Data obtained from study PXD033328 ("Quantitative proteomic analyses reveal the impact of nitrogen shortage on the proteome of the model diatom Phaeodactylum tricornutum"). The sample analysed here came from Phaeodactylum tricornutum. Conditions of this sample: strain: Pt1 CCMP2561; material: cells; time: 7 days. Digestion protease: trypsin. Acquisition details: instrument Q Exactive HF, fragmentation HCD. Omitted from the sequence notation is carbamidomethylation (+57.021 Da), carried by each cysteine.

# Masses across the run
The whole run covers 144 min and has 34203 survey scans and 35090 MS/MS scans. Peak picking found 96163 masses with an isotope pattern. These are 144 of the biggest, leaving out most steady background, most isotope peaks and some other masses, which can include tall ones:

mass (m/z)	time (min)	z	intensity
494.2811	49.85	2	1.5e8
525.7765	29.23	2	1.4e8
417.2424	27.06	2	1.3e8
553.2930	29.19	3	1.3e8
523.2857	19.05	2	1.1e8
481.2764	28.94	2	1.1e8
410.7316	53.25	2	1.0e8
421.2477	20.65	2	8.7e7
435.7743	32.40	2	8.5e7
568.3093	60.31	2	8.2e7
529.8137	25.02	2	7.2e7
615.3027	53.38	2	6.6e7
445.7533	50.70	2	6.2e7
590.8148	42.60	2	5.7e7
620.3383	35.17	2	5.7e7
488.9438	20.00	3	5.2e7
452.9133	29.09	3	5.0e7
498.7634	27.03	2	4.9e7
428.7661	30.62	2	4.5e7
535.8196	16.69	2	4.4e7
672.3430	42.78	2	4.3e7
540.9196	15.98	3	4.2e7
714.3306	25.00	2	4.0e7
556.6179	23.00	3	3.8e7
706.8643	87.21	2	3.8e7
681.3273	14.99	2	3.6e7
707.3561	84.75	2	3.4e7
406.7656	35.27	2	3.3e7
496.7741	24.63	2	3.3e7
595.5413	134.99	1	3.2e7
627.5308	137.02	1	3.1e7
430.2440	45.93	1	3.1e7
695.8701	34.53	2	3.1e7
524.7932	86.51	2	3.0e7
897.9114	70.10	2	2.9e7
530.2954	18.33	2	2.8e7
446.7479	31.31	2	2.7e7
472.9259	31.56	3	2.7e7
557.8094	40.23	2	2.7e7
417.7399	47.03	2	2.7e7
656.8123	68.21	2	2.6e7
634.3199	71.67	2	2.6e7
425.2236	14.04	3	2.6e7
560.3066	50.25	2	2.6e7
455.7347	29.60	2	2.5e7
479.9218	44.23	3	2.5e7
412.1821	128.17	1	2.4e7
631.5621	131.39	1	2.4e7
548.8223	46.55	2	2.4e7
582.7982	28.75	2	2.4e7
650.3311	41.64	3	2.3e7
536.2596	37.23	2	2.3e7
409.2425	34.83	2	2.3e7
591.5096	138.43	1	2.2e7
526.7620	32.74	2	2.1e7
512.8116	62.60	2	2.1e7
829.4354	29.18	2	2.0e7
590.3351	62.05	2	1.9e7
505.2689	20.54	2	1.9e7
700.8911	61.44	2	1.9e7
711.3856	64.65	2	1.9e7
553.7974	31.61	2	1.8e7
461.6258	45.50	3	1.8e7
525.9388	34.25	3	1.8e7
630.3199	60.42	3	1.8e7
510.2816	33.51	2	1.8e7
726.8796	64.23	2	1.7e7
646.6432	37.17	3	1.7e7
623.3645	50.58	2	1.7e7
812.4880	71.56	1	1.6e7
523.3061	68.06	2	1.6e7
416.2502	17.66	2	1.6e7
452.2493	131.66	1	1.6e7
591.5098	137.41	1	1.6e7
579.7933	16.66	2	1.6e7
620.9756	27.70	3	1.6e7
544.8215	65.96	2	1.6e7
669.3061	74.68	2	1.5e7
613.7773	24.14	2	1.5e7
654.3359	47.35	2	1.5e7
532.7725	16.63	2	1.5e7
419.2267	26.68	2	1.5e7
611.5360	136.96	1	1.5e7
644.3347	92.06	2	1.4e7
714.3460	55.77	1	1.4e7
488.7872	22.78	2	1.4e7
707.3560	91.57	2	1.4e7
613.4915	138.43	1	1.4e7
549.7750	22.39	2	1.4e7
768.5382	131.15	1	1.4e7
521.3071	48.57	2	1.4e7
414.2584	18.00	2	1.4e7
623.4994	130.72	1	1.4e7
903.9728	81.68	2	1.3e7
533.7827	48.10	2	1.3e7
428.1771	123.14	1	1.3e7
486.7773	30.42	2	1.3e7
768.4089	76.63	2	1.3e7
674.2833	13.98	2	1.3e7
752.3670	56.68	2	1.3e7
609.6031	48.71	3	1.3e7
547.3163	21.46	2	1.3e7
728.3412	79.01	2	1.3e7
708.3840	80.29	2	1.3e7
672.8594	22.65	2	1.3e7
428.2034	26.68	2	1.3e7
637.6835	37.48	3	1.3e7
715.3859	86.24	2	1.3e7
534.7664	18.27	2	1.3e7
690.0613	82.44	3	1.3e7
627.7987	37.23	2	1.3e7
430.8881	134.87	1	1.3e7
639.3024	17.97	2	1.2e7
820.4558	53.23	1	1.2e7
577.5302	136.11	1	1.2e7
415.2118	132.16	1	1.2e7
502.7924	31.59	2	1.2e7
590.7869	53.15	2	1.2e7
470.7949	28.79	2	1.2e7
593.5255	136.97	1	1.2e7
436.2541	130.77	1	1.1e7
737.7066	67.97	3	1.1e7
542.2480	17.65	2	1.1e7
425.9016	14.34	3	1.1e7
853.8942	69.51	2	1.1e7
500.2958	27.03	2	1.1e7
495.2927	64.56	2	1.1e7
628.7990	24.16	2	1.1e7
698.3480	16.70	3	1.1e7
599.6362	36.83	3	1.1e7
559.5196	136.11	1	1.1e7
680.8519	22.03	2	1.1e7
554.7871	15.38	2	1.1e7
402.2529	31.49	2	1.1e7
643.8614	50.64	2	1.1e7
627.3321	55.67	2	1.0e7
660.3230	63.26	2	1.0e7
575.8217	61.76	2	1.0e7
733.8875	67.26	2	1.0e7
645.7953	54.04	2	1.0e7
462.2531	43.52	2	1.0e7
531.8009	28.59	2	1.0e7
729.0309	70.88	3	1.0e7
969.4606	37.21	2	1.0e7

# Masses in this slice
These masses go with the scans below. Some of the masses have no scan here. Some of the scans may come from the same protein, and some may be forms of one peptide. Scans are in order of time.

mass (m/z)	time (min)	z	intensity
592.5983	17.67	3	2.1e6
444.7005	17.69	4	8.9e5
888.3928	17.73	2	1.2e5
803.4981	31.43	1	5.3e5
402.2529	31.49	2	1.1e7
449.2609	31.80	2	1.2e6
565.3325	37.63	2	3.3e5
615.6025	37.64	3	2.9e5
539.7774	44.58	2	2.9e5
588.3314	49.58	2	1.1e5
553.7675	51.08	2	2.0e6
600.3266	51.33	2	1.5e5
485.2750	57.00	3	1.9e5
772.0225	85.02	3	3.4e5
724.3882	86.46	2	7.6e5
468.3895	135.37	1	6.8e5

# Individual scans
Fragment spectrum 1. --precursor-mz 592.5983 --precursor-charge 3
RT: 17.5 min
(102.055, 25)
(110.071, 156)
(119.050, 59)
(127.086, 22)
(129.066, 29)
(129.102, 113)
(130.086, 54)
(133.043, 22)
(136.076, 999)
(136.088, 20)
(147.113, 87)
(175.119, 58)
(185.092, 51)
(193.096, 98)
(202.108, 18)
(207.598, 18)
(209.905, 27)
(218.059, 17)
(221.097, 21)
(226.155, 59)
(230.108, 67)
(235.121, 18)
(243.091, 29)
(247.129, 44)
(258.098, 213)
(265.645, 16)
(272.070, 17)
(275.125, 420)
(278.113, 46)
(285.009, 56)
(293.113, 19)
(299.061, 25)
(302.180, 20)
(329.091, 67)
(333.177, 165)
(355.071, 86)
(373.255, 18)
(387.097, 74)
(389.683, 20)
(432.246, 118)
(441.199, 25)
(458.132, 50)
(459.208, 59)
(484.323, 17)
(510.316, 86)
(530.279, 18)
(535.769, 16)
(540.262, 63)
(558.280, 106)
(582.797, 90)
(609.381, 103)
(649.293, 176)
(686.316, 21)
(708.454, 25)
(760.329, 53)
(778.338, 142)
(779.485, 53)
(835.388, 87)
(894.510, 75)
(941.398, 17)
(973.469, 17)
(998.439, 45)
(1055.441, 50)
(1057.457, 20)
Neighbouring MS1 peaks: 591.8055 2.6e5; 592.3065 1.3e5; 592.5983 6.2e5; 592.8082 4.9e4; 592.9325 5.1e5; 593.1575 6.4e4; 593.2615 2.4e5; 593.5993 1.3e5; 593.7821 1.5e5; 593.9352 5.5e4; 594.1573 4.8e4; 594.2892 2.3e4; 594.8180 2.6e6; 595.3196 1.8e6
First choice: HHPSVYGGYEGCVGEK (confident, 99%)
From: Uncharacterized protein (PHATRDRAFT_55010, B7G9R3)
Ions assigned: 136.076 = Y immonium; 275.125 = b2; 649.293 = y6; 333.177 = y3; 110.071 = H immonium; 778.338 = y7; 432.246 = y4; 129.102 = y1-H2O; 558.280 = b5; 835.388 = b8; 147.113 = y1; 230.108 = b4(2+); 540.262 = b5-H2O; 459.208 = b4; 130.086 = y1-NH3; 760.329 = y7-H2O; 185.092 = int. PS; 1055.441 = y10; 278.113 = int. YGG; 998.439 = b9; 247.129 = a2; 441.199 = b4-H2O; 102.055 = E immonium; 133.043 = C(cam) immonium; 389.683 = b7(2+); 293.113 = int. YE; 530.279 = a5; 235.121 = int. HP; 218.059 = int. GC; 941.398 = y8

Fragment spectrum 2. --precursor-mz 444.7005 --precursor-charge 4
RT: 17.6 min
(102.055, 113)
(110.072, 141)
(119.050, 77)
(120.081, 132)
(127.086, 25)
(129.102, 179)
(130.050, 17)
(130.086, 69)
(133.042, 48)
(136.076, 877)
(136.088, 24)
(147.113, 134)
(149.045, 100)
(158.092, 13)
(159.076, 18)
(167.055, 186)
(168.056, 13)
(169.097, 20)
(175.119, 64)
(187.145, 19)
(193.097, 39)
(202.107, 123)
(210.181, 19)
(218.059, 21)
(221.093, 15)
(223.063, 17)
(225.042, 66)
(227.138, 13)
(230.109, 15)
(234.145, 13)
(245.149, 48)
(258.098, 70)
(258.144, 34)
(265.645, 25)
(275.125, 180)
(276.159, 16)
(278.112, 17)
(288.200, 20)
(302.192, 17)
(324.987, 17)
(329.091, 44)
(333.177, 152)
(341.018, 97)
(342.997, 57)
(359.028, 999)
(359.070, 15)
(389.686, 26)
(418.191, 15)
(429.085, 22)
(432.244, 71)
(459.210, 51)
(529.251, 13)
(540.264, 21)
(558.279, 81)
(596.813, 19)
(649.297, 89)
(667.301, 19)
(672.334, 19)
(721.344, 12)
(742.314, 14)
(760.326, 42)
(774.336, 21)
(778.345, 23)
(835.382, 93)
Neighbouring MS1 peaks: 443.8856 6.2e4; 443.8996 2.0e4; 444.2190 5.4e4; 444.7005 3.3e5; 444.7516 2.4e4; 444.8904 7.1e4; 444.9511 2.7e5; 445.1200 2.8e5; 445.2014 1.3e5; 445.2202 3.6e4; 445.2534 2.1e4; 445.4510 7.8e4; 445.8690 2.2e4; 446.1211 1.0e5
Same neutral mass as scan 1, at another charge and at about the same time. Recurring here: scan 1's b5, b7(2+), b8, y1, y3, y4, y6 and y7.
First choice: HHPSVYGGYEGCVGEK (confident, 99%)
From: Uncharacterized protein (PHATRDRAFT_55010, B7G9R3)
Ions assigned: 136.076 = Y immonium; 275.125 = b2; 129.102 = y1-H2O; 333.177 = y3; 110.072 = H immonium; 147.113 = y1; 102.055 = E immonium; 835.382 = b8; 649.297 = y6; 558.279 = b5; 432.244 = y4; 130.086 = y1-NH3; 459.210 = b4; 133.042 = C(cam) immonium; 760.326 = y7-H2O; 193.097 = int. YG-CO; 258.144 = y2-H2O; 389.686 = b7(2+); 778.345 = y7; 218.059 = int. GC; 540.264 = b5-H2O; 278.112 = int. YGG; 276.159 = y2; 418.191 = b8(2+); 221.093 = int. YG; 230.109 = b4(2+); 721.344 = b6

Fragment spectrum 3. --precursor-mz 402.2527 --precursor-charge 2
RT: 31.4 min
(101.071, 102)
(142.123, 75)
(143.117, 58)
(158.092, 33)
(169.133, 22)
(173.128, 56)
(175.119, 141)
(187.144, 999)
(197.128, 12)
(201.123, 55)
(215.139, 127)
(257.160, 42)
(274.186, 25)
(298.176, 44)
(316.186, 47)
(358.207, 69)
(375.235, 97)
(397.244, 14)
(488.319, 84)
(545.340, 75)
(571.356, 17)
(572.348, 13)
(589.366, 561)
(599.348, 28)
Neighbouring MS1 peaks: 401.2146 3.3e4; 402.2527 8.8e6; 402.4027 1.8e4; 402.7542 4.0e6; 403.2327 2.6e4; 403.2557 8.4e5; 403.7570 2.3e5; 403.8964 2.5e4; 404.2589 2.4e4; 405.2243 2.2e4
First choice: TITITVR (confident, 99%)
From: Uncharacterized protein (PHATRDRAFT_55010, B7G9R3)
Ions assigned: 187.144 = a2; 589.366 = y5; 175.119 = y1; 215.139 = b2; 375.235 = y3; 488.319 = y4; 358.207 = y3-NH3; 173.128 = int. TV-CO; 201.123 = int. TV; 316.186 = b3; 298.176 = b3-H2O; 257.160 = y2-NH3; 158.092 = y1-NH3; 274.186 = y2; 571.356 = y5-H2O; 197.128 = b2-H2O

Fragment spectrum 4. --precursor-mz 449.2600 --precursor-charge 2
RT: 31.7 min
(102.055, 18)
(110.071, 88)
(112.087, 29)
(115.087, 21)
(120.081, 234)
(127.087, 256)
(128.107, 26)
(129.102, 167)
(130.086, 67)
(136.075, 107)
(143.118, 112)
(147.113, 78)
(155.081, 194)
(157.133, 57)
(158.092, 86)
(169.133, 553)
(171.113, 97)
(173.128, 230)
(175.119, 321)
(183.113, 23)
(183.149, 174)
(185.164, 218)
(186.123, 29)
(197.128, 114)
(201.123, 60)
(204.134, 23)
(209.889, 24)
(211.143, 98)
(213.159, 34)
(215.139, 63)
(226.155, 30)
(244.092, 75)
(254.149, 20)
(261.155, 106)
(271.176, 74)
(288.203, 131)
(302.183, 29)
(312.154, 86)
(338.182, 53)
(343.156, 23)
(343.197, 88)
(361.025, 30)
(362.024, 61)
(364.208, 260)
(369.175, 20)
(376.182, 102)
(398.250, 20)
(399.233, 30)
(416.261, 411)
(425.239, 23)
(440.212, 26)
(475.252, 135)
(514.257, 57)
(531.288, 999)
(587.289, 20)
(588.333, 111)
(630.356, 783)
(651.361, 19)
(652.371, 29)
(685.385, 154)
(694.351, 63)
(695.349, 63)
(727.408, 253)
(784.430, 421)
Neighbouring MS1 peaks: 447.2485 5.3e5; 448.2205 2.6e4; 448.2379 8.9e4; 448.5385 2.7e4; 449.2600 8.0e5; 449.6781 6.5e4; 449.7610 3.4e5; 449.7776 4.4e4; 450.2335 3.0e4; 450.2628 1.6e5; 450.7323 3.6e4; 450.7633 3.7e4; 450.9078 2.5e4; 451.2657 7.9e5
First choice: LGPVDQLR (confident, 99%)
From: Plastid lipid-associated protein/fibrillin conserved domain-containing protein (PTTT1_LOCUS54028, A0A8J9SJ76)
Ions assigned: 531.288 = y4; 630.356 = y5; 169.133 = int. PV-CO; 784.430 = y7; 416.261 = y3; 175.119 = y1; 364.208 = y6(2+); 127.087 = int. GP-CO; 727.408 = y6; 155.081 = int. GP; 288.203 = y2; 197.128 = int. PV; 143.118 = a2; 171.113 = b2; 312.154 = int. PVD; 158.092 = y1-NH3; 244.092 = int. DQ; 271.176 = y2-NH3; 514.257 = y4-NH3; 399.233 = y3-NH3; 112.087 = R-NH3 immonium; 440.212 = int. PVDQ; 369.175 = int. GPVD; 254.149 = int. GPV; 398.250 = y3-H2O

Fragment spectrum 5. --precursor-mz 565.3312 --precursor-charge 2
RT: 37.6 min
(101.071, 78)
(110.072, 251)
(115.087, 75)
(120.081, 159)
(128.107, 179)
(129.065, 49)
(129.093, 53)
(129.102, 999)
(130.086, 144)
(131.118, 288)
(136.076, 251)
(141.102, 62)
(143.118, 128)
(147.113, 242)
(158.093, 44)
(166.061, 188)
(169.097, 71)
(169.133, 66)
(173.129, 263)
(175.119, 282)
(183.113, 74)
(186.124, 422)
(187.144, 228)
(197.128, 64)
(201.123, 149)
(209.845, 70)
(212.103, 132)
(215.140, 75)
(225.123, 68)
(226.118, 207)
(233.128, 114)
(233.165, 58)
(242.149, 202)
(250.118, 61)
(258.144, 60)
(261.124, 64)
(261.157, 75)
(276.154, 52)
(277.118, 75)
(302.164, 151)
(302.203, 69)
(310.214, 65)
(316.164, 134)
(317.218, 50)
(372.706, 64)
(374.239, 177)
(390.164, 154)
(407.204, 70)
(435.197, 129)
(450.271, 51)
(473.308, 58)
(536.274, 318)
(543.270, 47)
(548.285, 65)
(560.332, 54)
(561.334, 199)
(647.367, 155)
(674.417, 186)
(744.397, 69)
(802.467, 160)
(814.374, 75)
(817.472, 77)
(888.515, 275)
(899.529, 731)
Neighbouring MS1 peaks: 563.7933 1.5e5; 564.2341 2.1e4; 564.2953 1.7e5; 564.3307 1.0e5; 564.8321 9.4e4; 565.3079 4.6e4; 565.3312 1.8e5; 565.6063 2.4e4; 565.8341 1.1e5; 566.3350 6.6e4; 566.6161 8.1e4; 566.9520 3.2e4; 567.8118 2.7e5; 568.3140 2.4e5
First choice: IQAGISSVGGLK (confident, 99%)
From: Long-chain acyl-CoA synthetase 5 (U5TUP0)
Ions assigned: 129.102 = y1-H2O; 888.515 = y10; 147.113 = y1; 242.149 = b2; 374.239 = y4; 647.367 = y7; 130.086 = y1-NH3; 101.071 = Q immonium; 817.472 = y9; 225.123 = b2-NH3; 473.308 = y5; 560.332 = y6; 317.218 = y3

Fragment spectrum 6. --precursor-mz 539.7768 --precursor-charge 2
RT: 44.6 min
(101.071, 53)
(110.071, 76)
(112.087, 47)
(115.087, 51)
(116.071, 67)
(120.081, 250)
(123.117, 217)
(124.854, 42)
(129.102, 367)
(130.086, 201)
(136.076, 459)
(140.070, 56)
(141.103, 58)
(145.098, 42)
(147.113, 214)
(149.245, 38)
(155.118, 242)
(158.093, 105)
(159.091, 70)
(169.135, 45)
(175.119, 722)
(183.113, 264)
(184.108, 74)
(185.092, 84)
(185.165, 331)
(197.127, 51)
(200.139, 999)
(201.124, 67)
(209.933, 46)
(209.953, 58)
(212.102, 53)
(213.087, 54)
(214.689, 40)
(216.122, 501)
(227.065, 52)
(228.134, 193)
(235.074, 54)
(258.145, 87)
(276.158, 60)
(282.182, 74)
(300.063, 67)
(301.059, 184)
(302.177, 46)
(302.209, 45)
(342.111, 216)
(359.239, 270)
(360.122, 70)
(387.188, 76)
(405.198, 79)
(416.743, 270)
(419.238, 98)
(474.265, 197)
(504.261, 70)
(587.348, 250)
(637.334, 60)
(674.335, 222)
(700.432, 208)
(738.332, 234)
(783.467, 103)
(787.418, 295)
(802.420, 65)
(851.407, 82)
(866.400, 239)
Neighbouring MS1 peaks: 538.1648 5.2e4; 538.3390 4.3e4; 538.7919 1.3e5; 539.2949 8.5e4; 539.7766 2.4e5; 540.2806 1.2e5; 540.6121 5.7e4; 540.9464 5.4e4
First choice: NLLSM[+15.9949]VEEK (confident, 99%)
From: Transmembrane protein (PHATRDRAFT_46395, B7G128)
Ions assigned: 200.139 = a2; 129.102 = y1-H2O; 787.418 = y7-CH4SO; 738.332 = y6; 674.335 = y6-CH4SO; 147.113 = y1; 130.086 = y1-NH3; 228.134 = b2; 258.145 = y2-H2O; 851.407 = y7; 405.198 = y3; 387.188 = y3-H2O; 504.261 = y4; 276.158 = y2

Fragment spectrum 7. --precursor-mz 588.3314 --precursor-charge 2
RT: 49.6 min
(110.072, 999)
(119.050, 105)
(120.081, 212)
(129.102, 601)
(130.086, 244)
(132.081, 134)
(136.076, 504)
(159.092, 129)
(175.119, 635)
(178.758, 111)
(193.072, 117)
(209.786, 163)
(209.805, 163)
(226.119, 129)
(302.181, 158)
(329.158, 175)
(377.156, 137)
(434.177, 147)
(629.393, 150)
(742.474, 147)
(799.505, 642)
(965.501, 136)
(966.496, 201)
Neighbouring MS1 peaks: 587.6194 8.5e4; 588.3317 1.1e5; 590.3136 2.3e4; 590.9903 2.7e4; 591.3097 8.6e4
First choice: [-17.0265]-QQHGLLLVER (fairly confident, 90%)
From: Plastid lipid-associated protein/fibrillin conserved domain-containing protein (PTTT1_LOCUS54028, A0A8J9SJ76)
Ions assigned: 110.072 = H immonium; 799.505 = y7; 175.119 = y1; 629.393 = y5; 742.474 = y6; 434.177 = b4; 377.156 = b3

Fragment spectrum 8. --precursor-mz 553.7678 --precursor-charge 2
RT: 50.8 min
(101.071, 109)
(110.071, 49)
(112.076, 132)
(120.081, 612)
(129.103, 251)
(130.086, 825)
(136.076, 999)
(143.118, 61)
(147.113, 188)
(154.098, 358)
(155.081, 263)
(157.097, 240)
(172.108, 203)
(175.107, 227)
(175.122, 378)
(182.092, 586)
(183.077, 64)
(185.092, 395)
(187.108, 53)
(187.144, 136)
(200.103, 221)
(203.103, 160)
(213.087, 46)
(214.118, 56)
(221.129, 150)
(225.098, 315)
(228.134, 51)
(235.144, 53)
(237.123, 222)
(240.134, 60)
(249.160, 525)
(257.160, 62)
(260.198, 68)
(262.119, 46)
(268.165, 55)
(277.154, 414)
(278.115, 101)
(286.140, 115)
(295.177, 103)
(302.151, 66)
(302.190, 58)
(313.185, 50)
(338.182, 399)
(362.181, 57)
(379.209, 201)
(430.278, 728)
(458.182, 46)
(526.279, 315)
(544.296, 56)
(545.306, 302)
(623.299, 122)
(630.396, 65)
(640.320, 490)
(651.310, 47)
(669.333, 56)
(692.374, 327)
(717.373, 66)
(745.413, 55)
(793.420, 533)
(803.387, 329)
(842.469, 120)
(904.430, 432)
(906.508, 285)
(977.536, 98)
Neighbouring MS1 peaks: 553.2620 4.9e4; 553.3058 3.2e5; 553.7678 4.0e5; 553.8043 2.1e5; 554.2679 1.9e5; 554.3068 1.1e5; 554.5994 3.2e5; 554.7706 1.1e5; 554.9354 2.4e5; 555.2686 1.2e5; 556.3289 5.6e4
First choice: TTTYNFGFR (confident, 99%)
From: Uncharacterized protein (PHATRDRAFT_55010, B7G9R3)
Ions assigned: 136.076 = Y immonium; 120.081 = F immonium; 640.320 = y5; 904.430 = y7; 185.092 = b2-H2O; 175.122 = y1; 803.387 = y6; 526.279 = y4; 175.107 = a2; 379.209 = y3; 203.103 = b2; 623.299 = y5-NH3; 286.140 = b3-H2O; 362.181 = y3-NH3
Another precursor seems to contribute: QAITFDGVVR (2+), giving 200.103 = b2; 313.185 = b3; 430.278 = y4; 545.306 = y5; 692.374 = y6; 793.420 = y7; 906.508 = y8; 977.536 = y9

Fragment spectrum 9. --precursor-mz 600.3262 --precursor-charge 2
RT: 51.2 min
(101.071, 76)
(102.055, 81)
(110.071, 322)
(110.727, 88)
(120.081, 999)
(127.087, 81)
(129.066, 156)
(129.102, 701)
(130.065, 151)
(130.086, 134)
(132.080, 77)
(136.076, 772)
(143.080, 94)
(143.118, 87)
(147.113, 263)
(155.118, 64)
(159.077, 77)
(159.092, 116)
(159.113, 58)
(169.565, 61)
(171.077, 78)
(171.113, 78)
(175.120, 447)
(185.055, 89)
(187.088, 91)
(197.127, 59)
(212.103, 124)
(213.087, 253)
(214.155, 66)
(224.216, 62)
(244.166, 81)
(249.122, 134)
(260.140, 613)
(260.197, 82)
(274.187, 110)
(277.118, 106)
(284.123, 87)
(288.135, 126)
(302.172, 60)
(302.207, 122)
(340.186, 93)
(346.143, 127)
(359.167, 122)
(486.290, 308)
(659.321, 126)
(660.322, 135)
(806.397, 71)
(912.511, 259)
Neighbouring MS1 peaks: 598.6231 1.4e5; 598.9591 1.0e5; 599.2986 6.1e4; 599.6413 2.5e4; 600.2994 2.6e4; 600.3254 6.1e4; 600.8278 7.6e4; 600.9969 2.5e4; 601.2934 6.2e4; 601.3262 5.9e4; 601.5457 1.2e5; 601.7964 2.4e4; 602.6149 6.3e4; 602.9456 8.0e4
First choice: TWAAVNAPELK (confident, 99%)
From: Long-chain acyl-CoA synthetase 5 (U5TUP0)
Ions assigned: 129.102 = y1-H2O; 260.140 = a2; 486.290 = y4; 147.113 = y1; 912.511 = y9; 130.086 = y1-NH3; 288.135 = b2; 359.167 = b3; 159.092 = W immonium; 340.186 = int. PEL; 260.197 = y2; 102.055 = E immonium

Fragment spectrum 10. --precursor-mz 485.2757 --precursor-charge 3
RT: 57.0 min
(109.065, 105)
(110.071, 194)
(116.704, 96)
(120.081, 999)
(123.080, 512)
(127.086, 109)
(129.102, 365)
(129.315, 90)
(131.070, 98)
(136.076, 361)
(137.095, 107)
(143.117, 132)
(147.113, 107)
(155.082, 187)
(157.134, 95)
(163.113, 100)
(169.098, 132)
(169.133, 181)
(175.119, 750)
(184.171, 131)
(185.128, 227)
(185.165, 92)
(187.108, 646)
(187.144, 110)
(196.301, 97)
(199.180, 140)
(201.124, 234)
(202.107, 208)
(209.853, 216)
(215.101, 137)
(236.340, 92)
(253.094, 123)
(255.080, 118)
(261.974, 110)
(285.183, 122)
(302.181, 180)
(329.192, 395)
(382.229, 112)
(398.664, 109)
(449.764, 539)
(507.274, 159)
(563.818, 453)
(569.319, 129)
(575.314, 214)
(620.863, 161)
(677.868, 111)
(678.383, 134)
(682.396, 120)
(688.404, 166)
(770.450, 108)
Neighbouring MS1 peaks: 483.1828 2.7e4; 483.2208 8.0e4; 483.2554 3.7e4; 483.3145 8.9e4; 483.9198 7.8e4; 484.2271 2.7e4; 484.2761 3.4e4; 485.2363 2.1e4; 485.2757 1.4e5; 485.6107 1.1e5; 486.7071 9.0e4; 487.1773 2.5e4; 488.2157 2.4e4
First choice: VDILDQALTRPGR (confident, 99%)
From: AAA+ ATPase domain-containing protein (PTTT1_LOCUS34057, A0A8J9X6W8)
Ions assigned: 175.119 = y1; 187.108 = a2; 449.764 = y8(2+); 563.818 = y10(2+); 329.192 = y3; 507.274 = y9(2+); 215.101 = b2; 569.319 = y5-NH3; 682.396 = y6-NH3; 677.868 = y12(2+); 770.450 = y7

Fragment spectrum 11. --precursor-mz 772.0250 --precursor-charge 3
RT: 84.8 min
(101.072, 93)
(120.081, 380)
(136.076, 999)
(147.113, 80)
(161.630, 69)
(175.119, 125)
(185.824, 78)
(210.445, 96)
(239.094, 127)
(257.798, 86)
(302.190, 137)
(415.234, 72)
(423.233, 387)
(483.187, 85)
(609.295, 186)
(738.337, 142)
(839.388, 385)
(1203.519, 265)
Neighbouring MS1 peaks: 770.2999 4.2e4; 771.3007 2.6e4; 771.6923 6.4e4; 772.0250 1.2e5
First choice: GAGAENIVSFYGSGYTEADFTR at M+2 (fairly confident, 90%)
From: Uncharacterized protein (PHATRDRAFT_55010, B7G9R3)
Ions assigned: 136.076 = Y immonium; 423.233 = y3; 839.388 = y7; 120.081 = F immonium; 1203.519 = y11; 609.295 = y5; 738.337 = y6; 175.119 = y1; 101.072 = a2; 483.187 = b6-NH3

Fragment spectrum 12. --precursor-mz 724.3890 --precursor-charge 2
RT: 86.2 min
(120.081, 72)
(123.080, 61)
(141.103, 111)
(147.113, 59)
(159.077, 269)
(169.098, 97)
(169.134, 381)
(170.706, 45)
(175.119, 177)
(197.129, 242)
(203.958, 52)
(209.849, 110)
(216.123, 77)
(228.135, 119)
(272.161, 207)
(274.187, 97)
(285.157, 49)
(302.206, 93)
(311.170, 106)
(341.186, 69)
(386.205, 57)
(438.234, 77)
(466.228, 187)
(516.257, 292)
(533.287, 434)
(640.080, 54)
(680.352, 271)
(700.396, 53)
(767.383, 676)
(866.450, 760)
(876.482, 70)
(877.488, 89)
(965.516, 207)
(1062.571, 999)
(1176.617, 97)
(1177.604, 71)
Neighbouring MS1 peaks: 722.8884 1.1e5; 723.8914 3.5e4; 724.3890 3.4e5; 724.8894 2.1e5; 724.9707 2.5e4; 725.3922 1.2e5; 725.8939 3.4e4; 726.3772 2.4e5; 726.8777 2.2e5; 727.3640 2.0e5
First choice: TGLNPVVSFPFNR (confident, 99%)
From: Uncharacterized protein (PHATRDRAFT_55010, B7G9R3)
Ions assigned: 1062.571 = y9; 866.450 = y7; 767.383 = y6; 533.287 = y4; 169.134 = int. PV-CO; 516.257 = y4-NH3; 680.352 = y5; 159.077 = b2; 197.129 = int. PV; 272.161 = b3; 965.516 = y8; 466.228 = b5-NH3; 175.119 = y1; 228.135 = int. LN; 311.170 = int. NPV; 1176.617 = y10; 120.081 = F immonium; 386.205 = b4; 285.157 = int. GLN

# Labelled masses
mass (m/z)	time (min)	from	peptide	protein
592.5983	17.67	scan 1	HHPSVYGGYEGCVGEK	Uncharacterized protein (B7G9R3)
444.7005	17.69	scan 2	HHPSVYGGYEGCVGEK	Uncharacterized protein (B7G9R3)
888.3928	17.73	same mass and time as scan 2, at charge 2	HHPSVYGGYEGCVGEK	Uncharacterized protein (B7G9R3)
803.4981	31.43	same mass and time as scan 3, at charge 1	TITITVR	Uncharacterized protein (B7G9R3)
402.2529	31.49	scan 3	TITITVR	Uncharacterized protein (B7G9R3)
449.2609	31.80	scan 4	LGPVDQLR	Plastid lipid-associated protein/fibrillin conserved domain-containing protein (A0A8J9SJ76)
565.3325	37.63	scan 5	IQAGISSVGGLK	Long-chain acyl-CoA synthetase 5 (U5TUP0)
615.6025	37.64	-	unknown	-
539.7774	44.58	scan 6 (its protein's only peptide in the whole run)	NLLSM[+15.9949]VEEK	Transmembrane protein (B7G128) (rests on one peptide)
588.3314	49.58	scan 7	[-17.0265]-QQHGLLLVER	Plastid lipid-associated protein/fibrillin conserved domain-containing protein (A0A8J9SJ76)
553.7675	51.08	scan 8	TTTYNFGFR	Uncharacterized protein (B7G9R3)
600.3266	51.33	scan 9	TWAAVNAPELK	Long-chain acyl-CoA synthetase 5 (U5TUP0)
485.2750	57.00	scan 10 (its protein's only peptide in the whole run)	VDILDQALTRPGR	AAA+ ATPase domain-containing protein (A0A8J9X6W8) (rests on one peptide)
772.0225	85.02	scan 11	GAGAENIVSFYGSGYTEADFTR at M+2	Uncharacterized protein (B7G9R3)
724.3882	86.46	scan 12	TGLNPVVSFPFNR	Uncharacterized protein (B7G9R3)
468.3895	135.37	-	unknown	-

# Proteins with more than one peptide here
- Scans 1, 2, 3, 8, 11 and 12: 5 peptides of Uncharacterized protein (PHATRDRAFT_55010, B7G9R3). These scans cover residues 262-277, 338-350, 473-479 and 699-729 of its 843 residues.
- Scans 4 and 7: 2 peptides of Plastid lipid-associated protein/fibrillin conserved domain-containing protein (PTTT1_LOCUS54028, A0A8J9SJ76). These scans cover residues 67-76 and 279-286 of its 388 residues.
- Scans 5 and 9: 2 peptides of Long-chain acyl-CoA synthetase 5 (U5TUP0). These scans cover residues 337-348 and 582-592 of its 678 residues.